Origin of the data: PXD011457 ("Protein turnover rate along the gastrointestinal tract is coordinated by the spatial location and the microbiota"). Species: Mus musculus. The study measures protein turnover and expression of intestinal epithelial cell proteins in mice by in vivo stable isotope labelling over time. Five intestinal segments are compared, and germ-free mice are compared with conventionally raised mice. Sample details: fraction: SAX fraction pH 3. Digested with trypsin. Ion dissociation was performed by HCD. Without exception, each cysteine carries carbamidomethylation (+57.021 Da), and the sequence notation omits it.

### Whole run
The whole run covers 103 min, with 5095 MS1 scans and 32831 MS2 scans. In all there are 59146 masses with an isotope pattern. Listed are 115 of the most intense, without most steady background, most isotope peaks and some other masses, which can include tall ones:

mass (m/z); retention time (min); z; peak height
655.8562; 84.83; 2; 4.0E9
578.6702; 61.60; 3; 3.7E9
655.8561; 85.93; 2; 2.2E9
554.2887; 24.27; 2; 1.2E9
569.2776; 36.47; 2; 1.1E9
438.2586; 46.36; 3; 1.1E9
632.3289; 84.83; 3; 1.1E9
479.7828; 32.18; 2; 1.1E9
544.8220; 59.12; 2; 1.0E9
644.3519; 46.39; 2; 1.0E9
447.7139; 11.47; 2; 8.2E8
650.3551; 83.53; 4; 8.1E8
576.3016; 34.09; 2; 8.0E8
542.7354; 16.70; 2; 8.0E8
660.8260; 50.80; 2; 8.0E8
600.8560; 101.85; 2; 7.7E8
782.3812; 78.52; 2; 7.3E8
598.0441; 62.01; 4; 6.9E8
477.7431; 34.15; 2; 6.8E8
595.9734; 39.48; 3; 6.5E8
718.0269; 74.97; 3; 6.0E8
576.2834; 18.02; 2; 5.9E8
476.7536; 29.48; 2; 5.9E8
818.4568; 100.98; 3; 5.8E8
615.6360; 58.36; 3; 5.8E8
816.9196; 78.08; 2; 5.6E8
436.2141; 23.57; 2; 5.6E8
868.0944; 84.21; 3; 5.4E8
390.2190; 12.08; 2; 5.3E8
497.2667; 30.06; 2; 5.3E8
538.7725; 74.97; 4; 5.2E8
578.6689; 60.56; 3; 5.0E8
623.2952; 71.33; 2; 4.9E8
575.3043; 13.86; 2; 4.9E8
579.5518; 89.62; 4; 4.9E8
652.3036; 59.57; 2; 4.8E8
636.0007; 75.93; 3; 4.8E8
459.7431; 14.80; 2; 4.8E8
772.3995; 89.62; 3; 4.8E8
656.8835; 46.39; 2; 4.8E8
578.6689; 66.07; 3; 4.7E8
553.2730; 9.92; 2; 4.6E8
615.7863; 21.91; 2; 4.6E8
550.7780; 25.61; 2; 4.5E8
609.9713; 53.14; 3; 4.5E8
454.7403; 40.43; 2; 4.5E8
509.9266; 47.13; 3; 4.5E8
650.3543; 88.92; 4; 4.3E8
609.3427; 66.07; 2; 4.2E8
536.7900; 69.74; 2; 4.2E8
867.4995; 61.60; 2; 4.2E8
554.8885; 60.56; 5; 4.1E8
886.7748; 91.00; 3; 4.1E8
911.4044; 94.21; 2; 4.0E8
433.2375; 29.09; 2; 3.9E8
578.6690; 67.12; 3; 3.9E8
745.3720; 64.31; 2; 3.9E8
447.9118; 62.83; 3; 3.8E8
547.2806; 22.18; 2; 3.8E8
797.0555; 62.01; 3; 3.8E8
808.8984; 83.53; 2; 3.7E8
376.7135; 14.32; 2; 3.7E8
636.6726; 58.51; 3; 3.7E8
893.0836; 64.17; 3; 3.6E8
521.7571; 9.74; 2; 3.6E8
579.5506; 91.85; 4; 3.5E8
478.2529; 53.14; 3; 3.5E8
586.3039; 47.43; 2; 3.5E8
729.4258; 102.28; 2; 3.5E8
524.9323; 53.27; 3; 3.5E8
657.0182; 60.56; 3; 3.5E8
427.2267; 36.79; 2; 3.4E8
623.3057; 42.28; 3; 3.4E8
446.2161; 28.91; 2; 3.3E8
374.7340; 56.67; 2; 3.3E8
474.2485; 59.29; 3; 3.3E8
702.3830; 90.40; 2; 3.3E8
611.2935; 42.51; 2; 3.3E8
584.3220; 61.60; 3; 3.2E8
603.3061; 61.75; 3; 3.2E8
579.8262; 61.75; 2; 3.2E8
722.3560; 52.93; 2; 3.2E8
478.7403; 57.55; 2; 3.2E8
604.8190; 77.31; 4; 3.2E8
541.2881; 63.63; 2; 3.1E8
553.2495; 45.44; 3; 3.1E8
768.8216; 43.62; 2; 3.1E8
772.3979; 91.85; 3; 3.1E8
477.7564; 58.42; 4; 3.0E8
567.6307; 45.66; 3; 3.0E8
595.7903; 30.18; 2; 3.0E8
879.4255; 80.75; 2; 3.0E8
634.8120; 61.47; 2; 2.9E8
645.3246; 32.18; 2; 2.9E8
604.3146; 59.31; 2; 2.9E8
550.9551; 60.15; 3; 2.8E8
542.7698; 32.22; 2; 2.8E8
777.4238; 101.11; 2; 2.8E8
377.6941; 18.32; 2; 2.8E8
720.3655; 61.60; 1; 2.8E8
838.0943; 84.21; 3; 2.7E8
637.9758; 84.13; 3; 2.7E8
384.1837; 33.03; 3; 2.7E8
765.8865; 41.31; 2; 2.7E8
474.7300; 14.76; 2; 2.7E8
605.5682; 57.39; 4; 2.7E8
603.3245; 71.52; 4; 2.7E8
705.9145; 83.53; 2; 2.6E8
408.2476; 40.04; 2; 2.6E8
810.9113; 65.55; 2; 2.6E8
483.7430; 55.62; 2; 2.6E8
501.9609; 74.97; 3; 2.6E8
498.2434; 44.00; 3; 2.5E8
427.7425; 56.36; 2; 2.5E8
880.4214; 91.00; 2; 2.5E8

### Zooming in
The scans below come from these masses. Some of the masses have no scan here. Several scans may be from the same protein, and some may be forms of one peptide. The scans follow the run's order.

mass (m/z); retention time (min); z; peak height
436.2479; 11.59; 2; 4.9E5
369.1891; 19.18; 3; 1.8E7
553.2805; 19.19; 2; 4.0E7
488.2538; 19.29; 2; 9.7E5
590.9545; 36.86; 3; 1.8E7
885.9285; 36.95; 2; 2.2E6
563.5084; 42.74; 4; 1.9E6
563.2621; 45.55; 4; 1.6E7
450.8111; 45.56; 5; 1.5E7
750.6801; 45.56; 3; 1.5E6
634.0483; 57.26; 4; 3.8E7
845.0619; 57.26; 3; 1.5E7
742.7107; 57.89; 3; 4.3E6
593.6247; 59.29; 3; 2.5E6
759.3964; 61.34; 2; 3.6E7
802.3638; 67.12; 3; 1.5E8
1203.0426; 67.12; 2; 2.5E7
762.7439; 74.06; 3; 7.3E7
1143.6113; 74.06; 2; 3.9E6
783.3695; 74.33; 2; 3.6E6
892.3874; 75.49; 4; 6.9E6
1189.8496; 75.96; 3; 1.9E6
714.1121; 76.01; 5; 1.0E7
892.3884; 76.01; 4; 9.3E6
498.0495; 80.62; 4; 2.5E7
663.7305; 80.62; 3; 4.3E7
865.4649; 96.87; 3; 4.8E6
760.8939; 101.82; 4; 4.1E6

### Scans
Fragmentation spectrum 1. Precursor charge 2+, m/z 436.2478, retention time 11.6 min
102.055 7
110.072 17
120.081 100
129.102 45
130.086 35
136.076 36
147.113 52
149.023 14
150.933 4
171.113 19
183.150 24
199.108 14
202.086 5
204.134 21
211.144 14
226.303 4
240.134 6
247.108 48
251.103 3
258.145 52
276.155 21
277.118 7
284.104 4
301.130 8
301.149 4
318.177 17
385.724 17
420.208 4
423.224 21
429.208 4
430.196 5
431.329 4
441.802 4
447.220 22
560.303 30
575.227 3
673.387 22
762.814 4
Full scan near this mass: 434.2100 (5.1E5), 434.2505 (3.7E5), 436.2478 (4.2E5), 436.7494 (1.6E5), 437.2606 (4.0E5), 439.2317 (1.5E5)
Marked peaks: 147.113 -> y1 +K | 204.134 -> y2 +G | 318.177 -> y3 +N | 447.220 -> y4 +E | 560.303 -> y5 +I | 673.387 -> y6 +L | 385.724 -> y7^2 +P | 199.108 -> b2 +TP | 129.102 -> y1-H2O | 130.086 -> y1-NH3 | 301.149 -> y3-NH3 | 429.208 -> y4-H2O | 430.196 -> y4-NH3 | 171.113 -> a2 | 102.055 -> imm E
Match: TPLIENGK
Reliability: secure, 99%

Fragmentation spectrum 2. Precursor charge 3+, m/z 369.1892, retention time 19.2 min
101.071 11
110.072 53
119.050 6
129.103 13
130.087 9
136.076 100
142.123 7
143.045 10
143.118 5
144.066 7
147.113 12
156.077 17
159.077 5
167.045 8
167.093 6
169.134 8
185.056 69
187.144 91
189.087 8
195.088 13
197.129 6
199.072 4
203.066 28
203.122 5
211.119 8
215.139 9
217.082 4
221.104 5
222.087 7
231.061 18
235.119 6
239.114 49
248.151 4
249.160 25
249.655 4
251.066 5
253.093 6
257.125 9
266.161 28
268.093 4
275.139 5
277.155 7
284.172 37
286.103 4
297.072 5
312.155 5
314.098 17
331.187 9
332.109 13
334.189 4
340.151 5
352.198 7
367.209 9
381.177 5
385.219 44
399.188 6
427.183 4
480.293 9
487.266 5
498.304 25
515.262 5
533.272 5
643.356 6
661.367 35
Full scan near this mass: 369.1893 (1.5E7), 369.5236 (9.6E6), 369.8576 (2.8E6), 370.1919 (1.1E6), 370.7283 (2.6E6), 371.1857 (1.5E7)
Marked peaks: 147.113 -> y1 +K | 284.172 -> y2 +H | 385.219 -> y3 +T | 498.304 -> y4 +L | 249.655 -> y4^2 | 661.367 -> y5 +Y | 331.187 -> y5^2 | 231.061 -> b2 +DD | 332.109 -> b3 +T | 129.103 -> y1-H2O | 130.087 -> y1-NH3 | 266.161 -> y2-H2O | 367.209 -> y3-H2O | 480.293 -> y4-H2O | 643.356 -> y5-H2O | 314.098 -> b3-H2O | 427.183 -> b4-H2O | 203.066 -> a2 | 187.144 -> int(TI-CO) | 189.087 -> int(DT-CO) | 197.129 -> int(TI-H2O) | 199.072 -> int(DT-H2O) | 211.119 -> int(TH-CO) | 215.139 -> int(TI) | 217.082 -> int(DT) | 221.104 -> int(TH-H2O) | 239.114 -> int(TH) | 249.160 -> int(IY-CO) | 277.155 -> int(IY) | 334.189 -> int(LTH-H2O) | 352.198 -> int(LTH) | 515.262 -> int(YLTH) | 110.072 -> imm H | 136.076 -> imm Y
Match: DDTIYLTHK
Reliability: secure, 99%

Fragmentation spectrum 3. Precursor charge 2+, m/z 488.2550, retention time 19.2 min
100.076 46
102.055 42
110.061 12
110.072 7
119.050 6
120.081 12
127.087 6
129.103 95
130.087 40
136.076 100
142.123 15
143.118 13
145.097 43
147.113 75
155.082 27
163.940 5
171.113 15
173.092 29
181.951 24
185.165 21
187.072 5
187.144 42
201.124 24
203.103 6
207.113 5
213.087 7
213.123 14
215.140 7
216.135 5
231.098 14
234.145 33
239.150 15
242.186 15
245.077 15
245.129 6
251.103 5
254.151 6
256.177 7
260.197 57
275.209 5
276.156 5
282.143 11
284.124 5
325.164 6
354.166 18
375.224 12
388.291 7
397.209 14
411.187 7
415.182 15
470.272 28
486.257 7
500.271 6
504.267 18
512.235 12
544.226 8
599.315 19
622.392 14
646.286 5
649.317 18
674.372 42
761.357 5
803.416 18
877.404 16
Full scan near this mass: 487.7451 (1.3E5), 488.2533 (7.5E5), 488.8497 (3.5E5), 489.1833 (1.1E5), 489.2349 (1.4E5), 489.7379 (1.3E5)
Marked peaks: 147.113 -> y1 +K | 260.197 -> y2 +I | 375.224 -> y3 +D | 504.267 -> y4 +E | 674.372 -> y6 +GI | 803.416 -> y7 +E | 173.092 -> b2 +AT | 129.103 -> y1-H2O | 130.087 -> y1-NH3 | 242.186 -> y2-H2O | 486.257 -> y4-H2O | 155.082 -> b2-H2O | 284.124 -> b3-H2O | 145.097 -> a2 | 415.182 -> int(GIED) | 102.055 -> imm E
Match: ATEGIEDIK
Reliability: secure, 99%

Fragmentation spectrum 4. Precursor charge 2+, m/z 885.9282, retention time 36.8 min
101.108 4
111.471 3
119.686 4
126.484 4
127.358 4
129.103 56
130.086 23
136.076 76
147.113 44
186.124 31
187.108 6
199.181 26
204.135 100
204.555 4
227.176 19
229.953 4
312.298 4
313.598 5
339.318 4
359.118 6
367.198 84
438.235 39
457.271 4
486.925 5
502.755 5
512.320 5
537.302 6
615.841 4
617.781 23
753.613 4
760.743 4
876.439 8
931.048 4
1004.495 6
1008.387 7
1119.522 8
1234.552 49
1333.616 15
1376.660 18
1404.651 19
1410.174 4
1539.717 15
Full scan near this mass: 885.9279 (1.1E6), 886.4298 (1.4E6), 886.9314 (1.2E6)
Marked peaks: 147.113 -> y1 +K | 204.135 -> y2 +G | 367.198 -> y3 +Y | 438.235 -> y4 +A | 537.302 -> y5 +V | 227.176 -> b2 +LI | 512.320 -> b4 +ER | 876.439 -> b7 +CGF | 1004.495 -> b8 +Q | 502.755 -> b8^2 | 1119.522 -> b9 +D | 1234.552 -> b10 +D | 617.781 -> b10^2 | 1333.616 -> b11 +V | 1404.651 -> b12 +A | 129.103 -> y1-H2O | 130.086 -> y1-NH3 | 186.124 -> y2-H2O | 187.108 -> y2-NH3 | 199.181 -> a2 | 1376.660 -> a12 | 359.118 -> int(QDD) | 101.108 -> imm K | 136.076 -> imm Y
Match: LIERCGFQDDVAYGK
Reliability: secure, 99%

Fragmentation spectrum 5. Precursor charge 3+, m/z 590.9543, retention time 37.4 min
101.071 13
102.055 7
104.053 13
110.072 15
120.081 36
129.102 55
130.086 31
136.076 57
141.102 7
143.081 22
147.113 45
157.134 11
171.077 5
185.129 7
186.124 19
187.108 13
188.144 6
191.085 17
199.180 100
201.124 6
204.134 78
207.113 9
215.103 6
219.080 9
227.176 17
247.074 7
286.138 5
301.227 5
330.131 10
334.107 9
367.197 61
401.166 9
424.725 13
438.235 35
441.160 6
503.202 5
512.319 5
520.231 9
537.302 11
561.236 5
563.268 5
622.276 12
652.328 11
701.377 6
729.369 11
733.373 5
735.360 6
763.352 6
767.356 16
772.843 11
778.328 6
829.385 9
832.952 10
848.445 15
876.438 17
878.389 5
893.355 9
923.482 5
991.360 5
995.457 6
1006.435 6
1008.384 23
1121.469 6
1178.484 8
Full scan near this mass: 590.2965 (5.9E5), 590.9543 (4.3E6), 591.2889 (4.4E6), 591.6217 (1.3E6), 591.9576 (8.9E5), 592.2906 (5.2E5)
The same neutral mass as scan 4, in a different charge state. Shared peaks include that scan's b2, b4, b7, y1, y2, y3, y4 and y5.
Marked peaks: 147.113 -> y1 +K | 204.134 -> y2 +G | 367.197 -> y3 +Y | 438.235 -> y4 +A | 537.302 -> y5 +V | 652.328 -> y6 +D | 767.356 -> y7 +D | 772.843 -> y13^2 | 829.385 -> y14^2 +I | 227.176 -> b2 +LI | 512.319 -> b4 +ER | 729.369 -> b6 +CG | 876.438 -> b7 +F | 129.102 -> y1-H2O | 130.086 -> y1-NH3 | 186.124 -> y2-H2O | 187.108 -> y2-NH3 | 878.389 -> y8-NH3 | 199.180 -> a2 | 701.377 -> a6 | 848.445 -> a7 | 215.103 -> int(DV) | 286.138 -> int(DVA) | 330.131 -> int(DDV) | 401.166 -> int(DDVA) | 503.202 -> int(ERCG) | 101.071 -> imm Q | 102.055 -> imm E | 120.081 -> imm F | 136.076 -> imm Y
Match: LIERCGFQDDVAYGK
Reliability: secure, 99%

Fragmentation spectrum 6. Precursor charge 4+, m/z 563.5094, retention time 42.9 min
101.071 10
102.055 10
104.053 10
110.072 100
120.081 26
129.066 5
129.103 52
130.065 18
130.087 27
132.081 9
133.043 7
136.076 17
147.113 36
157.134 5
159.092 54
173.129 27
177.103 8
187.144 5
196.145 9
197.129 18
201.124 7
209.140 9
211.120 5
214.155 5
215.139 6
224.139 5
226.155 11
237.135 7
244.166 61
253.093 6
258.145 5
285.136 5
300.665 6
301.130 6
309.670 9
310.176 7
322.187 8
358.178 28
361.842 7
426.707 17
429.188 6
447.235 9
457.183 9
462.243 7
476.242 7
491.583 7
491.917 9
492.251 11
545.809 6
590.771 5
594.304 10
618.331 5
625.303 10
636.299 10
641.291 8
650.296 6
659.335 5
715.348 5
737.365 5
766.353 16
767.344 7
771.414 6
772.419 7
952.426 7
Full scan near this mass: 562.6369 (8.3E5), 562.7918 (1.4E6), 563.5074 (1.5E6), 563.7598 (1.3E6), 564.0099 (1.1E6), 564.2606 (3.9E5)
Marked peaks: 147.113 -> y1 +K | 310.176 -> y2 +Y | 447.235 -> y3 +H | 594.304 -> y4 +F | 766.353 -> y6 +GD | 952.426 -> y7 +W | 300.665 -> b5^2 | 715.348 -> b6 +N(+0.98) | 358.178 -> b6^2 | 426.707 -> b7^2 +H | 476.242 -> b8^2 +V | 650.296 -> b11^2 +CST | 129.103 -> y1-H2O | 130.087 -> y1-NH3 | 590.771 -> b10-H2O^2 | 641.291 -> b11-H2O^2 | 102.055 -> a1 | 209.140 -> int(HV-CO) | 237.135 -> int(HV) | 253.093 -> int(N(+0.98)H) | 285.136 -> int(FH) | 301.130 -> int(HY) | 457.183 -> int(GDFH) | 110.072 -> imm H | 120.081 -> imm F | 133.043 -> imm C(cam) | 136.076 -> imm Y | 159.092 -> imm W
Match: EARSRN(+0.98)HVCSTWGDFHYK
Reliability: probable, 95%

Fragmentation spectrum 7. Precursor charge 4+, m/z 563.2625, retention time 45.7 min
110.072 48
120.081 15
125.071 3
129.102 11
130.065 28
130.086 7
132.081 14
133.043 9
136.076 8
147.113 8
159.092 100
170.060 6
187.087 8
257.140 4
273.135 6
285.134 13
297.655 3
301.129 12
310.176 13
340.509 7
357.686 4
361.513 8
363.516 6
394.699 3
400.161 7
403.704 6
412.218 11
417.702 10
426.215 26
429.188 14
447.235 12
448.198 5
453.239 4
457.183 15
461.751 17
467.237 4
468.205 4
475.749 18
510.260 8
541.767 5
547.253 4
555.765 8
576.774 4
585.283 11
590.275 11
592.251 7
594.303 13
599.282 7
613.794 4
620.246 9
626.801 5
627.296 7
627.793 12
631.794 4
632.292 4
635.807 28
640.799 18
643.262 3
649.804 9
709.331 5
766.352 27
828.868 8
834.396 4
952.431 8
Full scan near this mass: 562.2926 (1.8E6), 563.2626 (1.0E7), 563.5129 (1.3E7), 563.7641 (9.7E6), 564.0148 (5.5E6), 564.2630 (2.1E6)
Relative to scan 6, this peptide measures about 0.99 Da lighter. The peaks in common include scan 6's y1, y2, y3, y4, y6 and y7. Moved by the same mass, divided by the ion's charge: that scan's b6^2 to 357.686, b7^2 to 426.215, b8^2 to 475.749, b11^2 to 649.804.
Marked peaks: 147.113 -> y1 +K | 310.176 -> y2 +Y | 447.235 -> y3 +H | 594.303 -> y4 +F | 297.655 -> y4^2 | 709.331 -> y5 +D | 766.352 -> y6 +G | 952.431 -> y7 +W | 357.686 -> b6^2 | 426.215 -> b7^2 +H | 475.749 -> b8^2 +V | 555.765 -> b9^2 +C | 599.282 -> b10^2 +S | 649.804 -> b11^2 +T | 828.868 -> b14^2 +WGD | 129.102 -> y1-H2O | 130.086 -> y1-NH3 | 468.205 -> y7-NH3^2 | 834.396 -> b7-NH3 | 417.702 -> b7-NH3^2 | 467.237 -> b8-NH3^2 | 547.253 -> b9-NH3^2 | 590.275 -> b10-H2O^2 | 640.799 -> b11-H2O^2 | 257.140 -> int(FH-CO) | 273.135 -> int(HY-CO) | 285.134 -> int(FH) | 301.129 -> int(HY) | 400.161 -> int(DFH) | 448.198 -> int(FHY) | 457.183 -> int(GDFH) | 110.072 -> imm H | 120.081 -> imm F | 133.043 -> imm C(cam) | 136.076 -> imm Y | 159.092 -> imm W
Match: EARSRNHVCSTWGDFHYK
Reliability: secure, 99%

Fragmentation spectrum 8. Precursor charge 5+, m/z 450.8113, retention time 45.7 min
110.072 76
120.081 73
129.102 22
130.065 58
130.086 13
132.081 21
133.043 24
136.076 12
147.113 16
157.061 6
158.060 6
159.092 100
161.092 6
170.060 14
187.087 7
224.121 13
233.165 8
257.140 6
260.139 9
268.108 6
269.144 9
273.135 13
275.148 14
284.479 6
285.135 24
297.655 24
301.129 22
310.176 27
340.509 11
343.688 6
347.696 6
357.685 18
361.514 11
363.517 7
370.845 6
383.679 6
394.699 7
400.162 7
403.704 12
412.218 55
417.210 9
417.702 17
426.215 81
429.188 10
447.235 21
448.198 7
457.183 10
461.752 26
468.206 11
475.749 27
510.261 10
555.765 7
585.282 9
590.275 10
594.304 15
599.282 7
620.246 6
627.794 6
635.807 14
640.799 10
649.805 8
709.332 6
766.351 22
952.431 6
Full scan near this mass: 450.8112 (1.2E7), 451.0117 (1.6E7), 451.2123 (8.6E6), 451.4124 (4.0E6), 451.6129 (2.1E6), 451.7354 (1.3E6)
Same neutral mass as scan 7, in a different charge state and at about the same time. The peaks in common include scan 7's y1, y2, y3, y4, y4^2, y5, y6 and y7.
Marked peaks: 147.113 -> y1 +K | 310.176 -> y2 +Y | 447.235 -> y3 +H | 224.121 -> y3^2 | 594.304 -> y4 +F | 297.655 -> y4^2 | 709.332 -> y5 +D | 766.351 -> y6 +G | 383.679 -> y6^2 | 952.431 -> y7 +W | 357.685 -> b6^2 | 426.215 -> b7^2 +H | 284.479 -> b7^3 | 475.749 -> b8^2 +V | 555.765 -> b9^2 +C | 370.845 -> b9^3 | 599.282 -> b10^2 +S | 649.805 -> b11^2 +T | 129.102 -> y1-H2O | 130.086 -> y1-NH3 | 468.206 -> y7-NH3^2 | 417.210 -> b7-H2O^2 | 417.702 -> b7-NH3^2 | 590.275 -> b10-H2O^2 | 640.799 -> b11-H2O^2 | 257.140 -> int(FH-CO) | 273.135 -> int(HY-CO) | 285.135 -> int(FH) | 301.129 -> int(HY) | 400.162 -> int(DFH) | 448.198 -> int(FHY) | 457.183 -> int(GDFH) | 110.072 -> imm H | 120.081 -> imm F | 133.043 -> imm C(cam) | 136.076 -> imm Y | 159.092 -> imm W
Match: EARSRNHVCSTWGDFHYK
Reliability: secure, 99%

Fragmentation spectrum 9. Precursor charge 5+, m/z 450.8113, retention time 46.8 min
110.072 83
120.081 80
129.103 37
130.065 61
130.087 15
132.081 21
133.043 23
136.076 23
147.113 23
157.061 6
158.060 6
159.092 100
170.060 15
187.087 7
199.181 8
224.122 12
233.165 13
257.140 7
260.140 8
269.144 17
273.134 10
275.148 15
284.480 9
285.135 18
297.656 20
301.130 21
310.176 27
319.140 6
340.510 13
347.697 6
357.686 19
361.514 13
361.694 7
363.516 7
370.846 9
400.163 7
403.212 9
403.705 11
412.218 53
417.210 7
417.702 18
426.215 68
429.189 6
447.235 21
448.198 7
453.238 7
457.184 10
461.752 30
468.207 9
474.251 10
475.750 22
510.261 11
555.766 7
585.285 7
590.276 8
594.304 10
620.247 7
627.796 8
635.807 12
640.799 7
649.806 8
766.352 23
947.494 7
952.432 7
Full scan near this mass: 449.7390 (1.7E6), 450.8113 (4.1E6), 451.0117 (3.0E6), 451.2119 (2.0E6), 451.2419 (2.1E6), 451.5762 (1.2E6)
Same precursor as scan 8. Recurring here: scan 8's y1, y2, y3, y3^2, y4, y4^2, y6 and y7.
Marked peaks: 147.113 -> y1 +K | 310.176 -> y2 +Y | 447.235 -> y3 +H | 224.122 -> y3^2 | 594.304 -> y4 +F | 297.656 -> y4^2 | 766.352 -> y6 +GD | 952.432 -> y7 +W | 357.686 -> b6^2 | 426.215 -> b7^2 +H | 284.480 -> b7^3 | 475.750 -> b8^2 +V | 555.766 -> b9^2 +C | 370.846 -> b9^3 | 649.806 -> b11^2 +ST | 129.103 -> y1-H2O | 130.087 -> y1-NH3 | 468.207 -> y7-NH3^2 | 417.210 -> b7-H2O^2 | 417.702 -> b7-NH3^2 | 590.276 -> b10-H2O^2 | 640.799 -> b11-H2O^2 | 257.140 -> int(FH-CO) | 273.134 -> int(HY-CO) | 285.135 -> int(FH) | 301.130 -> int(HY) | 400.163 -> int(DFH) | 448.198 -> int(FHY) | 457.184 -> int(GDFH) | 110.072 -> imm H | 120.081 -> imm F | 133.043 -> imm C(cam) | 136.076 -> imm Y | 159.092 -> imm W
Match: EARSRNHVCSTWGDFHYK
Reliability: secure, 99%

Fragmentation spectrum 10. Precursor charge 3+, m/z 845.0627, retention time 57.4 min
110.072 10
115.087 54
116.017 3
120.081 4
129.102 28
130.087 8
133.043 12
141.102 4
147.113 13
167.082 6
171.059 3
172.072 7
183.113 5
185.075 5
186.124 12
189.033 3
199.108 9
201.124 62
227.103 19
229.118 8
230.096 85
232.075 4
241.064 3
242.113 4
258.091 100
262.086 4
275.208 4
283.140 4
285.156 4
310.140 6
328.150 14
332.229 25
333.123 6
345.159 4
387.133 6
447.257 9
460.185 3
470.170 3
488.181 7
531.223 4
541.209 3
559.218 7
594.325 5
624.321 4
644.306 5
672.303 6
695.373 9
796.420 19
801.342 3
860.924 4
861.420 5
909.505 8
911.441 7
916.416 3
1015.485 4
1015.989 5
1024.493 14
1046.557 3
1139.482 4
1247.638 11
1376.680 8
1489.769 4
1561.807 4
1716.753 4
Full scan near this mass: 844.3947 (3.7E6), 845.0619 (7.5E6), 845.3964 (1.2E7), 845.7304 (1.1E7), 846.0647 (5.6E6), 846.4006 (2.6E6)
Marked peaks: 147.113 -> y1 +K | 275.208 -> y2 +K | 332.229 -> y3 +G | 447.257 -> y4 +D | 594.325 -> y5 +F | 695.373 -> y6 +T | 796.420 -> y7 +T | 909.505 -> y8 +I | 1046.557 -> y9 +H | 1247.638 -> y12 +GGS | 624.321 -> y12^2 | 1376.680 -> y13 +E | 1489.769 -> y14 +L | 860.924 -> y16^2 +CA | 911.441 -> y17^2 +T | 1024.493 -> y19^2 +PE | 229.118 -> b2 +DL | 129.102 -> y1-H2O | 130.087 -> y1-NH3 | 1015.485 -> y19-H2O^2 | 1139.482 -> b10-H2O | 201.124 -> a2 | 310.140 -> int(PET-H2O) | 328.150 -> int(PET) | 333.123 -> int(TCA) | 345.159 -> int(CAL) | 387.133 -> int(CPE) | 488.181 -> int(CPET) | 559.218 -> int(PETCA) | 672.303 -> int(PETCAL) | 110.072 -> imm H | 120.081 -> imm F | 133.043 -> imm C(cam) | 861.420 -> y16^2 isotope | 1015.989 -> y19-H2O^2 isotope
Match: DLPCPETCALEGGSHITTFDGKK
Reliability: secure, 99%

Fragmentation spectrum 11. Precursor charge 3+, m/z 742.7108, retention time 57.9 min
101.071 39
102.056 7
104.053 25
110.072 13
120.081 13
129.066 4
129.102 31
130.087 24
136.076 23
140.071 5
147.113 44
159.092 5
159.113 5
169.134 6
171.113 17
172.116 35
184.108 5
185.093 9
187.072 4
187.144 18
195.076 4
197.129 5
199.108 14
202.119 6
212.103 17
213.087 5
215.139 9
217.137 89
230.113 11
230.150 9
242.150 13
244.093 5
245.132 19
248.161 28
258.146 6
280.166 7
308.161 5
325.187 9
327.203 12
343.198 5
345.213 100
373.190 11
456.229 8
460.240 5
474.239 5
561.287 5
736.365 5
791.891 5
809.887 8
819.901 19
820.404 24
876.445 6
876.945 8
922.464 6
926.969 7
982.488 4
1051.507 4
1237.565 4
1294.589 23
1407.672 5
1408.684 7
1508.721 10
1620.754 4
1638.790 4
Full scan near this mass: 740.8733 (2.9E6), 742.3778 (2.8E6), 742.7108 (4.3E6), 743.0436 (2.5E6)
Marked peaks: 147.113 -> y1 +K | 248.161 -> y2 +T | 345.213 -> y3 +P | 460.240 -> y4 +D | 561.287 -> y5 +T | 1638.790 -> y15 | 819.901 -> y15^2 | 876.445 -> y16^2 +L | 926.969 -> y17^2 +T | 245.132 -> b2 +ML | 373.190 -> b3 +Q | 474.239 -> b4 +T | 129.102 -> y1-H2O | 130.087 -> y1-NH3 | 230.150 -> y2-H2O | 327.203 -> y3-H2O | 820.404 -> y7-NH3 | 982.488 -> y18-NH3^2 | 456.229 -> b4-H2O | 217.137 -> a2 | 171.113 -> int(LG) | 185.093 -> int(DP-CO) | 187.072 -> int(GE) | 187.144 -> int(TL-CO) | 197.129 -> int(TL-H2O) | 199.108 -> int(PT) | 202.119 -> int(QT-CO) | 212.103 -> int(QT-H2O) | 213.087 -> int(DP) | 215.139 -> int(TL) | 230.113 -> int(QT) | 242.150 -> int(LQ) | 244.093 -> int(GGE) | 325.187 -> int(LQT-H2O) | 343.198 -> int(LQT) | 101.071 -> imm Q | 102.056 -> imm E | 104.053 -> imm M | 136.076 -> imm Y | 876.945 -> y16^2 isotope
Match: MLQTLGGEESVSRIYTDPTK isolated at M+1
Reliability: probable, 90%

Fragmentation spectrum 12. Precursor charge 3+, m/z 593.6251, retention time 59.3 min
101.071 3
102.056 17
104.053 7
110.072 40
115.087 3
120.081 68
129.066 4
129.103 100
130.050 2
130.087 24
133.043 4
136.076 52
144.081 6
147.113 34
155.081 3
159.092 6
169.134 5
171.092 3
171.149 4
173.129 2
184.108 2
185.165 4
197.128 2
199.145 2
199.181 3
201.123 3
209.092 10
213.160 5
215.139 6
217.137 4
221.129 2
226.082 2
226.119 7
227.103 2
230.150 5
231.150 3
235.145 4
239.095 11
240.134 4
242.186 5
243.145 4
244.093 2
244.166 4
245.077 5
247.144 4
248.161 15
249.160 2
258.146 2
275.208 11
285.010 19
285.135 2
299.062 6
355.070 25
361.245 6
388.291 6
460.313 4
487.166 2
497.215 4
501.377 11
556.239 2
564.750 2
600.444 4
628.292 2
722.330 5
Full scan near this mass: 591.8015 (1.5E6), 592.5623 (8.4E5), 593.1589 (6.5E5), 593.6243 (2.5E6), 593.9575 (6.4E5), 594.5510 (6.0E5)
Marked peaks: 147.113 -> y1 +K | 248.161 -> y2 +T | 361.245 -> y3 +L | 460.313 -> y4 +V | 628.292 -> y10^2 | 497.215 -> b8^2 | 129.103 -> y1-H2O | 130.087 -> y1-NH3 | 230.150 -> y2-H2O | 185.165 -> int(VL-CO) | 197.128 -> int(LT-H2O) | 213.160 -> int(VL) | 215.139 -> int(LT) | 285.135 -> int(FH) | 487.166 -> int(CYY) | 110.072 -> imm H | 120.081 -> imm F | 133.043 -> imm C(cam) | 136.076 -> imm Y
Match: KFTFHGDCYYVLTK
Reliability: probable, 90%

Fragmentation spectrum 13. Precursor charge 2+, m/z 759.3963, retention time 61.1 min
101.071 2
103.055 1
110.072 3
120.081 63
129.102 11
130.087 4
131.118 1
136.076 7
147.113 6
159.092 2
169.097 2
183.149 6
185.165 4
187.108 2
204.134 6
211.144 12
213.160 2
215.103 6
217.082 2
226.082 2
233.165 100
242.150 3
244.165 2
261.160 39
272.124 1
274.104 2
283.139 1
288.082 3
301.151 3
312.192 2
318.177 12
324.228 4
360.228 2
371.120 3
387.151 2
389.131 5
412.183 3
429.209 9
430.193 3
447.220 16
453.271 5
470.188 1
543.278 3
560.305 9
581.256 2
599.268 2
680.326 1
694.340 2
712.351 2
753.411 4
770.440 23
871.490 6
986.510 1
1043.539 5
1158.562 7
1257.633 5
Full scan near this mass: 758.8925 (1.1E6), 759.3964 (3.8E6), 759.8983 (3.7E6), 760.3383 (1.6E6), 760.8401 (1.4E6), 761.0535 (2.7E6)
Against scan 1, the neutral mass is about 646.30 Da heavier. The peaks in common include scan 1's y1, y2, y3, y4 and y5.
Marked peaks: 147.113 -> y1 +K | 204.134 -> y2 +G | 318.177 -> y3 +N | 447.220 -> y4 +E | 560.305 -> y5 +I | 770.440 -> y7 +PL | 871.490 -> y8 +T | 986.510 -> y9 +D | 1043.539 -> y10 +G | 1158.562 -> y11 +D | 1257.633 -> y12 +V | 261.160 -> b2 +FI | 360.228 -> b3 +V | 129.102 -> y1-H2O | 130.087 -> y1-NH3 | 187.108 -> y2-NH3 | 301.151 -> y3-NH3 | 429.209 -> y4-H2O | 430.193 -> y4-NH3 | 543.278 -> y5-NH3 | 753.411 -> y7-NH3 | 233.165 -> a2 | 183.149 -> int(PL-CO) | 185.165 -> int(IV-CO) | 211.144 -> int(PL) | 213.160 -> int(IV) | 215.103 -> int(VD) | 217.082 -> int(DT) | 272.124 -> int(VDG) | 274.104 -> int(GDT) | 288.082 -> int(DGD) | 312.192 -> int(TPL) | 324.228 -> int(PLI) | 387.151 -> int(VDGD) | 389.131 -> int(DGDT) | 453.271 -> int(PLIE) | 120.081 -> imm F
Match: FIVDGDTPLIENGK
Reliability: secure, 99%

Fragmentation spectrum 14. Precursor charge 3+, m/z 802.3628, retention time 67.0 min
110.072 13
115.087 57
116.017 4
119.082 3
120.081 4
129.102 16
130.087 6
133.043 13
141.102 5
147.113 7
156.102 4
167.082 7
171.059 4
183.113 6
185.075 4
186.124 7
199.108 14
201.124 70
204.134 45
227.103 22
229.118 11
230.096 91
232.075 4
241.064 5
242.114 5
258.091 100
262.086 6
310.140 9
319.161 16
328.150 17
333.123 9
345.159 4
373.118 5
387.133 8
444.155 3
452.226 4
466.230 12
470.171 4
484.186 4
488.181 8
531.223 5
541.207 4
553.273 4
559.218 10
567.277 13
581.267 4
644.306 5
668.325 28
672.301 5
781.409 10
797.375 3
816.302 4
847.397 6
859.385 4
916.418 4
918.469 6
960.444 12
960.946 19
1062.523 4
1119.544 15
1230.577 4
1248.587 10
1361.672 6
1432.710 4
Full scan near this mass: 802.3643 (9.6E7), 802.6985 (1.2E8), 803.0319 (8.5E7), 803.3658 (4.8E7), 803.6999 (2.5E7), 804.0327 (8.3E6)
Compared with scan 10, the neutral mass is about 128.10 Da lighter. The peaks in common include scan 10's b2 and y1. Shifted by that mass: scan 10's y3 to 204.134 (y2 here), y4 to 319.161 (y3 here), y5 to 466.230 (y4 here), y6 to 567.277 (y5 here), y7 to 668.325 (y6 here).
Marked peaks: 147.113 -> y1 +K | 204.134 -> y2 +G | 319.161 -> y3 +D | 466.230 -> y4 +F | 567.277 -> y5 +T | 668.325 -> y6 +T | 781.409 -> y7 +I | 918.469 -> y8 +H | 1062.523 -> y10 +GS | 1119.544 -> y11 +G | 1248.587 -> y12 +E | 1361.672 -> y13 +L | 1432.710 -> y14 +A | 847.397 -> y16^2 +TC | 960.444 -> y18^2 +PE | 229.118 -> b2 +DL | 129.102 -> y1-H2O | 130.087 -> y1-NH3 | 186.124 -> y2-H2O | 1230.577 -> y12-H2O | 201.124 -> a2 | 310.140 -> int(PET-H2O) | 328.150 -> int(PET) | 333.123 -> int(TCA) | 345.159 -> int(CAL) | 387.133 -> int(CPE) | 484.186 -> int(PCPE) | 488.181 -> int(CPET) | 559.218 -> int(PETCA) | 672.301 -> int(PETCAL) | 110.072 -> imm H | 120.081 -> imm F | 133.043 -> imm C(cam) | 960.946 -> y18^2 isotope
Match: DLPCPETCALEGGSHITTFDGK
Reliability: secure, 99%

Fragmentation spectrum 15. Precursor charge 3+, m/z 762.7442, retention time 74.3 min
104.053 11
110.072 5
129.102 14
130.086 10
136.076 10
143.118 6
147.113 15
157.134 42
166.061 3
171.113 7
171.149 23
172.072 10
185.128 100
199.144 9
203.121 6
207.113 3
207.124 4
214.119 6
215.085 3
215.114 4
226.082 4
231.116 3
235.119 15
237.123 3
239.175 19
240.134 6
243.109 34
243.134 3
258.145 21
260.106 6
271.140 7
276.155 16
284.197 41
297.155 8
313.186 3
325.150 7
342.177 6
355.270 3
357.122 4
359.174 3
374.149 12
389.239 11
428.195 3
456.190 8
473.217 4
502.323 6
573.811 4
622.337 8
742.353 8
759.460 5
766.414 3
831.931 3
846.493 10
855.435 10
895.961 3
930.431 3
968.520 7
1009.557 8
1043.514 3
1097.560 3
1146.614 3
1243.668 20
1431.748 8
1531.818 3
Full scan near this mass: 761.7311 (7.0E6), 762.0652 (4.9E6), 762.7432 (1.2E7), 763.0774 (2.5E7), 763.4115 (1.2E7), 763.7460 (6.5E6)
Marked peaks: 147.113 -> y1 +K | 276.155 -> y2 +E | 389.239 -> y3 +I | 502.323 -> y4 +L | 759.460 -> y7 +SGL | 846.493 -> y8 +S | 1009.557 -> y9 +Y | 1146.614 -> y10 +H | 573.811 -> y10^2 | 1243.668 -> y11 +P | 622.337 -> y11^2 | 1431.748 -> y13 +ST | 185.128 -> b2 +LA | 284.197 -> b3 +V | 129.102 -> y1-H2O | 130.086 -> y1-NH3 | 258.145 -> y2-H2O | 157.134 -> a2 | 143.118 -> int(AV-CO) | 171.113 -> int(AV) | 171.149 -> int(VV-CO) | 172.072 -> int(NG) | 199.144 -> int(VV) | 203.121 -> int(MV-CO) | 207.124 -> int(PH-CO) | 214.119 -> int(VN) | 231.116 -> int(MV) | 235.119 -> int(PH) | 243.109 -> int(NGA) | 243.134 -> int(IE) | 260.106 -> int(GAM) | 271.140 -> int(VNG) | 313.186 -> int(VVN) | 342.177 -> int(VNGA) | 359.174 -> int(GAMV) | 374.149 -> int(NGAM) | 104.053 -> imm M | 110.072 -> imm H | 136.076 -> imm Y
Match: LAVVNGAMVSTPHYSSGLLIEK
Reliability: secure, 99%

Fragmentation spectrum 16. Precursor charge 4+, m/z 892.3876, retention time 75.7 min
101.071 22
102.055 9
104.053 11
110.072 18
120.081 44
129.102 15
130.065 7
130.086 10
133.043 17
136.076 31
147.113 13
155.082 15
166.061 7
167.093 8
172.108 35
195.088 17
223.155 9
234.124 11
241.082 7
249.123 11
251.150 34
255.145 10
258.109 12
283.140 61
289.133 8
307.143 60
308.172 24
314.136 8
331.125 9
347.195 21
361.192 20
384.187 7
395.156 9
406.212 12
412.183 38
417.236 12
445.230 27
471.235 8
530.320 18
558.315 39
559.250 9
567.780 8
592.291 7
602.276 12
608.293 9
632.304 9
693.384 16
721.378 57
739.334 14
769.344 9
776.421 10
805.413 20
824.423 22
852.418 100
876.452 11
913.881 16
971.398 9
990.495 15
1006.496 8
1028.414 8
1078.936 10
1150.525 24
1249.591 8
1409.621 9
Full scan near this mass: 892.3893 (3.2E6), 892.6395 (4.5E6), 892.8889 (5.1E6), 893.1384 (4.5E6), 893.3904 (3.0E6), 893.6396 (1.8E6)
Marked peaks: 147.113 -> y1 +K | 307.143 -> y2 +C | 406.212 -> y3 +V | 592.291 -> y4 +W | 805.413 -> y6 +GR | 876.452 -> y7 +A | 990.495 -> y8 +N | 1150.525 -> y9 +C | 1249.591 -> y10 +V | 1409.621 -> y11 +C | 769.344 -> y12^2 +Q | 913.881 -> y14^2 +CE | 971.398 -> y15^2 +D | 1028.414 -> y16^2 +N | 1078.936 -> y17^2 +T | 251.150 -> b2 +LH | 308.172 -> b3 +G | 445.230 -> b4 +H | 558.315 -> b5 +L | 721.378 -> b6 +Y | 361.192 -> b6^2 | 852.418 -> b7 +M | 1006.496 -> b9 +PG | 567.780 -> b10^2 +Q | 632.304 -> b11^2 +E | 129.102 -> y1-H2O | 130.086 -> y1-NH3 | 289.133 -> y2-H2O | 223.155 -> a2 | 417.236 -> a4 | 530.320 -> a5 | 693.384 -> a6 | 824.423 -> a7 | 155.082 -> int(PG) | 167.093 -> int(HG-CO) | 195.088 -> int(HG) | 249.123 -> int(FT) | 258.109 -> int(QE) | 283.140 -> int(PGQ) | 331.125 -> int(TND) | 412.183 -> int(PGQE) | 471.235 -> int(GHLY) | 559.250 -> int(PGQEF) | 101.071 -> imm Q | 102.055 -> imm E | 104.053 -> imm M | 110.072 -> imm H | 120.081 -> imm F | 133.043 -> imm C(cam) | 136.076 -> imm Y
Match: LHGHLYMPGQEFTNDCEQCVCNAGRWVCK
Reliability: secure, 99%

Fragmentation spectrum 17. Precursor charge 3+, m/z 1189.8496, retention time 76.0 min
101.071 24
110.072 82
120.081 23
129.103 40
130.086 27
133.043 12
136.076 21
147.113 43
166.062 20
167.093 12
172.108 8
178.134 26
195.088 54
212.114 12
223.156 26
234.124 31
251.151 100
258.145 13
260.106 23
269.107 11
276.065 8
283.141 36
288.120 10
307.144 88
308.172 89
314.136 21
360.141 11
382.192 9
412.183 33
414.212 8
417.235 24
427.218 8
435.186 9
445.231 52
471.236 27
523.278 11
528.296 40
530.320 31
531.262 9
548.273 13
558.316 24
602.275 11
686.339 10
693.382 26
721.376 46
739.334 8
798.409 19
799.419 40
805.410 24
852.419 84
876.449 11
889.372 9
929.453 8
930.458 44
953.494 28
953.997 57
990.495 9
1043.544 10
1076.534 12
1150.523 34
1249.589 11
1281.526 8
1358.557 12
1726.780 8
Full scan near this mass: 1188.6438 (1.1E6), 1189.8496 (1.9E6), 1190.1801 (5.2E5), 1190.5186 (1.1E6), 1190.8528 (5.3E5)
Marked peaks: 147.113 -> y1 +K | 307.144 -> y2 +C | 805.410 -> y6 | 876.449 -> y7 +A | 990.495 -> y8 +N | 1150.523 -> y9 +C | 1249.589 -> y10 +V | 251.151 -> b2 +LH | 308.172 -> b3 +G | 445.231 -> b4 +H | 558.316 -> b5 +L | 721.376 -> b6 +Y | 852.419 -> b7 +M | 129.103 -> y1-H2O | 130.086 -> y1-NH3 | 427.218 -> b4-H2O | 223.156 -> a2 | 417.235 -> a4 | 530.320 -> a5 | 693.382 -> a6 | 167.093 -> int(HG-CO) | 195.088 -> int(HG) | 260.106 -> int(CV) | 276.065 -> int(DC) | 283.141 -> int(PGQ) | 412.183 -> int(PGQE) | 414.212 -> int(HLY) | 471.236 -> int(GHLY) | 101.071 -> imm Q | 110.072 -> imm H | 120.081 -> imm F | 133.043 -> imm C(cam) | 136.076 -> imm Y
Match: LHGHLYMPGQEFTNDCEQCVCNAGRWVCK isolated at M+1
Reliability: uncertain, 55%
Close rivals: LHGHLYMPGQEFTN(+0.98)DCEQCVCNAGRWVCK (outside chance, 20%); LHGHLYMPGQ(+0.98)EFTNDCEQCVCNAGRWVCK (outside chance, 5%); LHGHLYMPGQEFTNDCEQ(+0.98)CVCNAGRWVCK (outside chance, 5%)

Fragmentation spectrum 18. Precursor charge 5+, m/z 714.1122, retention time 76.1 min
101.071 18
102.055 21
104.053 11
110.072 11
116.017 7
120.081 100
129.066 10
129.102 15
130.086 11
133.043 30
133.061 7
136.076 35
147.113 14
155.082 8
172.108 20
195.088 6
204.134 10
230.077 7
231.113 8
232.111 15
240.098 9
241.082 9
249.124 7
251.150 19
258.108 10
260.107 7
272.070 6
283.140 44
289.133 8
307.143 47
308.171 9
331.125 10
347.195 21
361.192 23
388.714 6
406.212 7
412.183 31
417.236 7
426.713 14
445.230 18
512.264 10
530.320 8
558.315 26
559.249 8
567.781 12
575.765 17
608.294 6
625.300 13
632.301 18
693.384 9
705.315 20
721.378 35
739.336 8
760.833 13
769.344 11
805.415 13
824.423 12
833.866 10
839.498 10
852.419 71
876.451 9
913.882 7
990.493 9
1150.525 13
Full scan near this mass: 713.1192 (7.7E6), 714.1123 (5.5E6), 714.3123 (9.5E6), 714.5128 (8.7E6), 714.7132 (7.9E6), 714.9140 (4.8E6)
The same neutral mass as scan 16, in a different charge state and at about the same time. The peaks in common include that scan's y2, y3, y6, y7, y8, y9, y12^2 and y14^2.
Marked peaks: 147.113 -> y1 +K | 307.143 -> y2 +C | 406.212 -> y3 +V | 805.415 -> y6 +GRW | 876.451 -> y7 +A | 990.493 -> y8 +N | 1150.525 -> y9 +C | 575.765 -> y9^2 | 625.300 -> y10^2 +V | 705.315 -> y11^2 +C | 769.344 -> y12^2 +Q | 833.866 -> y13^2 +E | 913.882 -> y14^2 +C | 251.150 -> b2 +LH | 308.171 -> b3 +G | 445.230 -> b4 +H | 558.315 -> b5 +L | 721.378 -> b6 +Y | 361.192 -> b6^2 | 852.419 -> b7 +M | 426.713 -> b7^2 | 567.781 -> b10^2 +PGQ | 632.301 -> b11^2 +E | 129.102 -> y1-H2O | 130.086 -> y1-NH3 | 289.133 -> y2-H2O | 760.833 -> y12-NH3^2 | 417.236 -> a4 | 530.320 -> a5 | 693.384 -> a6 | 824.423 -> a7 | 129.066 -> int(AG) | 155.082 -> int(PG) | 195.088 -> int(HG) | 230.077 -> int(ND) | 231.113 -> int(FT-H2O) | 232.111 -> int(CV-CO) | 240.098 -> int(QE-H2O) | 249.124 -> int(FT) | 258.108 -> int(QE) | 260.107 -> int(CV) | 283.140 -> int(PGQ) | 331.125 -> int(TND) | 412.183 -> int(PGQE) | 559.249 -> int(PGQEF) | 101.071 -> imm Q | 102.055 -> imm E | 104.053 -> imm M | 110.072 -> imm H | 120.081 -> imm F | 133.043 -> imm C(cam) | 136.076 -> imm Y
Match: LHGHLYMPGQEFTNDCEQCVCNAGRWVCK
Reliability: secure, 99%

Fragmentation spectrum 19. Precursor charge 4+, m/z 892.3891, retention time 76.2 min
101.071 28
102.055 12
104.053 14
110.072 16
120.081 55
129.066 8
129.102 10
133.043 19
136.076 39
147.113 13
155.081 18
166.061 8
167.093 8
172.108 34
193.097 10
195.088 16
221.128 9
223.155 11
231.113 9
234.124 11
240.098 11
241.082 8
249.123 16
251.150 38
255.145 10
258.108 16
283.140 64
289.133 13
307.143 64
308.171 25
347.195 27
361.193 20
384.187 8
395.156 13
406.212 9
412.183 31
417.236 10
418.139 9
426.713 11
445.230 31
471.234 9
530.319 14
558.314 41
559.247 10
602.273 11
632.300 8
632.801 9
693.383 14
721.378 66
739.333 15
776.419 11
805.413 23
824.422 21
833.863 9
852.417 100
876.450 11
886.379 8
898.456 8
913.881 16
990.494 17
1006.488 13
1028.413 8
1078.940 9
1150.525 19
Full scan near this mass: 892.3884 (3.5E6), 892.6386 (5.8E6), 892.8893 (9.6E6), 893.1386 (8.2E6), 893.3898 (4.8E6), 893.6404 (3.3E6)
The same neutral mass as scan 18, at another charge and at about the same time. Recurring here: scan 18's y2, y3, y6, y7, y8, y9, y13^2 and y14^2.
Marked peaks: 147.113 -> y1 +K | 307.143 -> y2 +C | 406.212 -> y3 +V | 805.413 -> y6 +GRW | 876.450 -> y7 +A | 990.494 -> y8 +N | 1150.525 -> y9 +C | 833.863 -> y13^2 | 913.881 -> y14^2 +C | 1028.413 -> y16^2 +ND | 1078.940 -> y17^2 +T | 251.150 -> b2 +LH | 308.171 -> b3 +G | 445.230 -> b4 +H | 558.314 -> b5 +L | 721.378 -> b6 +Y | 361.193 -> b6^2 | 852.417 -> b7 +M | 426.713 -> b7^2 | 1006.488 -> b9 +PG | 632.300 -> b11^2 +QE | 129.102 -> y1-H2O | 289.133 -> y2-H2O | 223.155 -> a2 | 417.236 -> a4 | 530.319 -> a5 | 693.383 -> a6 | 824.422 -> a7 | 129.066 -> int(AG) | 155.081 -> int(PG) | 167.093 -> int(HG-CO) | 195.088 -> int(HG) | 221.128 -> int(FT-CO) | 231.113 -> int(FT-H2O) | 240.098 -> int(QE-H2O) | 249.123 -> int(FT) | 258.108 -> int(QE) | 283.140 -> int(PGQ) | 412.183 -> int(PGQE) | 418.139 -> int(CEQ) | 471.234 -> int(GHLY) | 559.247 -> int(PGQEF) | 101.071 -> imm Q | 102.055 -> imm E | 104.053 -> imm M | 110.072 -> imm H | 120.081 -> imm F | 133.043 -> imm C(cam) | 136.076 -> imm Y | 632.801 -> b11^2 isotope
Match: LHGHLYMPGQEFTNDCEQCVCNAGRWVCK
Reliability: secure, 99%

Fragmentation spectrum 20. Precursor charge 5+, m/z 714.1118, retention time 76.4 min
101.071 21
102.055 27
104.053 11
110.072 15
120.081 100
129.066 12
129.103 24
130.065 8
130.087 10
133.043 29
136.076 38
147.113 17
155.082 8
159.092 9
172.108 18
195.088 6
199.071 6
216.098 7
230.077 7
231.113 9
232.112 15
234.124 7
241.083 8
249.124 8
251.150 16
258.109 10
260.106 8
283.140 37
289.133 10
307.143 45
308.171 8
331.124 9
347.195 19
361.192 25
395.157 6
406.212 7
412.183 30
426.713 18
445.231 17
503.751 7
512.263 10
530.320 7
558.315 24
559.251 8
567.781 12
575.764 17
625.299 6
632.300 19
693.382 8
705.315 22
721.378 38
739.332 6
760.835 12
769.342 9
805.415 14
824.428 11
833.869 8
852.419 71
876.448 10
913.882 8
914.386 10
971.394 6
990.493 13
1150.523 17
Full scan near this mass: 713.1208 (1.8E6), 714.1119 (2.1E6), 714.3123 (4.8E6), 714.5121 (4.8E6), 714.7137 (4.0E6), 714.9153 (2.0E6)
Same neutral mass as scan 16, at another charge. The peaks in common include scan 16's y3, y6, y7, y8, y9, y12^2, y14^2 and y15^2.
Marked peaks: 147.113 -> y1 +K | 307.143 -> y2 +C | 406.212 -> y3 +V | 805.415 -> y6 +GRW | 876.448 -> y7 +A | 990.493 -> y8 +N | 1150.523 -> y9 +C | 575.764 -> y9^2 | 625.299 -> y10^2 +V | 705.315 -> y11^2 +C | 769.342 -> y12^2 +Q | 833.869 -> y13^2 +E | 913.882 -> y14^2 +C | 971.394 -> y15^2 +D | 251.150 -> b2 +LH | 308.171 -> b3 +G | 445.231 -> b4 +H | 558.315 -> b5 +L | 721.378 -> b6 +Y | 361.192 -> b6^2 | 852.419 -> b7 +M | 426.713 -> b7^2 | 503.751 -> b9^2 +PG | 567.781 -> b10^2 +Q | 632.300 -> b11^2 +E | 129.103 -> y1-H2O | 130.087 -> y1-NH3 | 289.133 -> y2-H2O | 760.835 -> y12-NH3^2 | 530.320 -> a5 | 693.382 -> a6 | 824.428 -> a7 | 129.066 -> int(AG) | 155.082 -> int(PG) | 195.088 -> int(HG) | 216.098 -> int(TN) | 230.077 -> int(ND) | 231.113 -> int(FT-H2O) | 232.112 -> int(CV-CO) | 249.124 -> int(FT) | 258.109 -> int(QE) | 260.106 -> int(CV) | 283.140 -> int(PGQ) | 331.124 -> int(TND) | 412.183 -> int(PGQE) | 559.251 -> int(PGQEF) | 101.071 -> imm Q | 102.055 -> imm E | 104.053 -> imm M | 110.072 -> imm H | 120.081 -> imm F | 133.043 -> imm C(cam) | 136.076 -> imm Y | 159.092 -> imm W | 914.386 -> y14^2 isotope
Match: LHGHLYMPGQEFTNDCEQCVCNAGRWVCK
Reliability: secure, 99%

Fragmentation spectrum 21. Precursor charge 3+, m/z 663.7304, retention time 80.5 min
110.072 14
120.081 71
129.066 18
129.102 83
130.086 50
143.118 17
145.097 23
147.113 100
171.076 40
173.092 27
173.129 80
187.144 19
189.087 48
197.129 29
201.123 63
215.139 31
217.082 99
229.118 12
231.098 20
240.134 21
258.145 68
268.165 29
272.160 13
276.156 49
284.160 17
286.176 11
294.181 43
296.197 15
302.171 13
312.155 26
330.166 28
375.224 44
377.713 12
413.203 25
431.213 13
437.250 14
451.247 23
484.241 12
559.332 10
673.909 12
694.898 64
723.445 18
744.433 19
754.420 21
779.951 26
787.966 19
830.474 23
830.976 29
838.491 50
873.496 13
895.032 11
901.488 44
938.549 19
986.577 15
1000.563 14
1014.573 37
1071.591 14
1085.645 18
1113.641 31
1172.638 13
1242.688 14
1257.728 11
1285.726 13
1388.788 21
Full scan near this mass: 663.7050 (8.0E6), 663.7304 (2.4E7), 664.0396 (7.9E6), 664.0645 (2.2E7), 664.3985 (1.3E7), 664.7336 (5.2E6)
Marked peaks: 147.113 -> y1 +K | 294.181 -> y2 +F | 673.909 -> y12^2 | 723.445 -> y13^2 +V | 787.966 -> y14^2 +E | 838.491 -> y15^2 +T | 559.332 -> y15^3 | 895.032 -> y16^2 +I | 938.549 -> y17^2 +S | 201.123 -> b2 +LS | 129.102 -> y1-H2O | 130.086 -> y1-NH3 | 296.197 -> b3-H2O | 173.129 -> a2 | 268.165 -> int(LTA-H2O) | 284.160 -> int(SIT-H2O) | 286.176 -> int(LTA) | 302.171 -> int(SIT) | 120.081 -> imm F
Match: LSITEVTKRPLTAATLFK
Reliability: secure, 99%
Probably mixed in: TDLTAVPASRGITAFIVEK, 3+, precursor 663.71. Ions: 217.082 -> b2 | 276.156 -> y2 | 330.166 -> b3 | 375.224 -> y3 | 431.213 -> b4 | 1388.788 -> y13

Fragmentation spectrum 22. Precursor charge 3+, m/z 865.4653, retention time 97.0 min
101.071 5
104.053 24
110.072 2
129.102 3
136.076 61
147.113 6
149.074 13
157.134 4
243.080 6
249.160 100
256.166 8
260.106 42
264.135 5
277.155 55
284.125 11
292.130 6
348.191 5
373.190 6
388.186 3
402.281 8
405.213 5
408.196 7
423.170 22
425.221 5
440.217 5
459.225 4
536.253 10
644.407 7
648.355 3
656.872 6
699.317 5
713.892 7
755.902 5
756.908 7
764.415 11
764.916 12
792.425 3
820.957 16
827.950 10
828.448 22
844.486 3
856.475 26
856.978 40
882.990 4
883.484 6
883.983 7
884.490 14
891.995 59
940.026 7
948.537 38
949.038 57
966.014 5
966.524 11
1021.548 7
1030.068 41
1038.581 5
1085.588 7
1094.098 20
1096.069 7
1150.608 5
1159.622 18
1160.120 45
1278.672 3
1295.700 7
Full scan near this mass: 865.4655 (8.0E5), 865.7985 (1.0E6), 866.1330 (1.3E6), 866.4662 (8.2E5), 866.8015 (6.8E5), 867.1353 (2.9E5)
Marked peaks: 147.113 -> y1 +K | 402.281 -> y3 +RV | 644.407 -> y5 +IE | 844.486 -> y7 +AE | 656.872 -> y11^2 | 713.892 -> y12^2 +N | 764.415 -> y13^2 +T | 820.957 -> y14^2 +I | 856.475 -> y15^2 +A | 891.995 -> y16^2 +A | 948.537 -> y17^2 +I | 1030.068 -> y18^2 +Y | 1094.098 -> y19^2 +Q | 1159.622 -> y20^2 +M | 277.155 -> b2 +YI | 408.196 -> b3 +M | 536.253 -> b4 +Q | 699.317 -> b5 +Y | 129.102 -> y1-H2O | 1295.700 -> y11-NH3 | 648.355 -> y11-NH3^2 | 755.902 -> y13-NH3^2 | 882.990 -> y16-H2O^2 | 883.484 -> y16-NH3^2 | 940.026 -> y17-NH3^2 | 1021.548 -> y18-NH3^2 | 1085.588 -> y19-NH3^2 | 249.160 -> a2 | 256.166 -> int(IAA) | 260.106 -> int(MQ) | 264.135 -> int(QY-CO) | 292.130 -> int(QY) | 348.191 -> int(YIA) | 373.190 -> int(IMQ) | 405.213 -> int(QYI) | 423.170 -> int(MQY) | 101.071 -> imm Q | 104.053 -> imm M | 136.076 -> imm Y | 764.916 -> y13^2 isotope | 856.978 -> y15^2 isotope | 883.983 -> y16-NH3^2 isotope | 884.490 -> y16-NH3^2 2nd isotope | 949.038 -> y17^2 isotope | 1160.120 -> y20^2 isotope
Match: YIMQYIAAITNPSQRAEIERVK
Reliability: secure, 99%

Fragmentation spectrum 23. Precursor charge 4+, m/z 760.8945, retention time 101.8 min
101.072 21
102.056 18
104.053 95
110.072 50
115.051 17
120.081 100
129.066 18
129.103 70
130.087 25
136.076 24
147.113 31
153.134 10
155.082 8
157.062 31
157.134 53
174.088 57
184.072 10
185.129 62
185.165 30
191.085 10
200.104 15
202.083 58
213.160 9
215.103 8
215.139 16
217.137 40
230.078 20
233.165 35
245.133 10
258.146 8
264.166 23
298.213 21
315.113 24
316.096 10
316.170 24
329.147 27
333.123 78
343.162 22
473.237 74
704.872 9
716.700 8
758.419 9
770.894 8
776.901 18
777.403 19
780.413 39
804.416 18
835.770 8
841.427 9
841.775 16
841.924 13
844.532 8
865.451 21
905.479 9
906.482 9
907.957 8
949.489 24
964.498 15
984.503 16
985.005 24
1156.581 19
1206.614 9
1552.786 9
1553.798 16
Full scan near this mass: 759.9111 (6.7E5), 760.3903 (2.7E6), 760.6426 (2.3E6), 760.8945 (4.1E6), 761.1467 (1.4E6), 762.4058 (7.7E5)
Marked peaks: 147.113 -> y1 +K | 473.237 -> y4 +PND | 1552.786 -> y12 | 776.901 -> y12^2 | 841.427 -> y13^2 +E | 905.479 -> y14^2 +K | 984.503 -> y16^2 +AS | 202.083 -> b2 +NS | 333.123 -> b3 +M | 129.103 -> y1-H2O | 130.087 -> y1-NH3 | 184.072 -> b2-H2O | 315.113 -> b3-H2O | 316.096 -> b3-NH3 | 174.088 -> a2 | 298.213 -> int(IAL) | 316.170 -> int(MIA) | 329.147 -> int(VDN) | 343.162 -> int(DNL) | 102.056 -> imm E | 104.053 -> imm M | 136.076 -> imm Y | 777.403 -> y12^2 isotope | 841.924 -> y13^2 isotope | 985.005 -> y16^2 isotope | 1553.798 -> y12 isotope
Match: NSMIALVDNLASKEPYYVRCIKPNDK isolated at M+2
Reliability: probable, 90%

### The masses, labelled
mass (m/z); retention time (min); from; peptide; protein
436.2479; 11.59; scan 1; TPLIENGK; Myo1d
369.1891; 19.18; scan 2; DDTIYLTHK; Muc2
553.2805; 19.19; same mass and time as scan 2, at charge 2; DDTIYLTHK; Muc2
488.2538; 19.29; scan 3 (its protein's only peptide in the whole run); ATEGIEDIK; Zmym4 (rests on one peptide)
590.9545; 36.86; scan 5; LIERCGFQDDVAYGK; Myo1d
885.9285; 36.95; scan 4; LIERCGFQDDVAYGK; Myo1d
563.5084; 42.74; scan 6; EARSRN(+0.98)HVCSTWGDFHYK; Muc2
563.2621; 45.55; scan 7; EARSRNHVCSTWGDFHYK; Muc2
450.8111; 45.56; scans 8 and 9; EARSRNHVCSTWGDFHYK; Muc2
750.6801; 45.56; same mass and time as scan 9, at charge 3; EARSRNHVCSTWGDFHYK; Muc2
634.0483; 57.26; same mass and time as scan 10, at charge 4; DLPCPETCALEGGSHITTFDGKK; Muc2
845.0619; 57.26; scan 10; DLPCPETCALEGGSHITTFDGKK; Muc2
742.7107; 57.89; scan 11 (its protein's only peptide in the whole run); MLQTLGGEESVSRIYTDPTK isolated at M+1; Gtf3c5 (rests on one peptide)
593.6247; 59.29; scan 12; KFTFHGDCYYVLTK; Muc2
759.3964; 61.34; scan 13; FIVDGDTPLIENGK; Myo1d
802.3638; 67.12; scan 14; DLPCPETCALEGGSHITTFDGK; Muc2
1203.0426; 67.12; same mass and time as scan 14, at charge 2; DLPCPETCALEGGSHITTFDGK; Muc2
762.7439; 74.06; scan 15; LAVVNGAMVSTPHYSSGLLIEK; Muc2
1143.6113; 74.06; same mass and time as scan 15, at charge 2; LAVVNGAMVSTPHYSSGLLIEK; Muc2
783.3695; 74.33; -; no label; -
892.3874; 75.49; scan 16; LHGHLYMPGQEFTNDCEQCVCNAGRWVCK; Muc2
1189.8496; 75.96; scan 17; LHGHLYMPGQEFTNDCEQCVCNAGRWVCK isolated at M+1 (uncertain); Muc2
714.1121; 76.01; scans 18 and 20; LHGHLYMPGQEFTNDCEQCVCNAGRWVCK; Muc2
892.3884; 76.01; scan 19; LHGHLYMPGQEFTNDCEQCVCNAGRWVCK; Muc2
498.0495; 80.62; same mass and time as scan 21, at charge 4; LSITEVTKRPLTAATLFK; Myo1d
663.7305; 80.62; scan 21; LSITEVTKRPLTAATLFK; Myo1d
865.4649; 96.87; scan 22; YIMQYIAAITNPSQRAEIERVK; Myo1d
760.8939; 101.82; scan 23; NSMIALVDNLASKEPYYVRCIKPNDK isolated at M+2; Myo1d

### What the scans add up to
- Scans 1, 4, 5, 13, 21, 22 and 23: 6 peptides of Unconventional myosin-Id (Myo1d, Q5SYD0). These scans cover residues 114-135, 282-295, 552-595 and 662-676 of its 1006 residues.
- Scans 2, 6, 7, 8, 9, 10, 12, 14, 15, 16, 17, 18, 19 and 20: 7 peptides of Mucin-2 (Muc2, Q80Z19). These scans cover residues 26-43, 97-127 and 353-417 of its 4576 residues.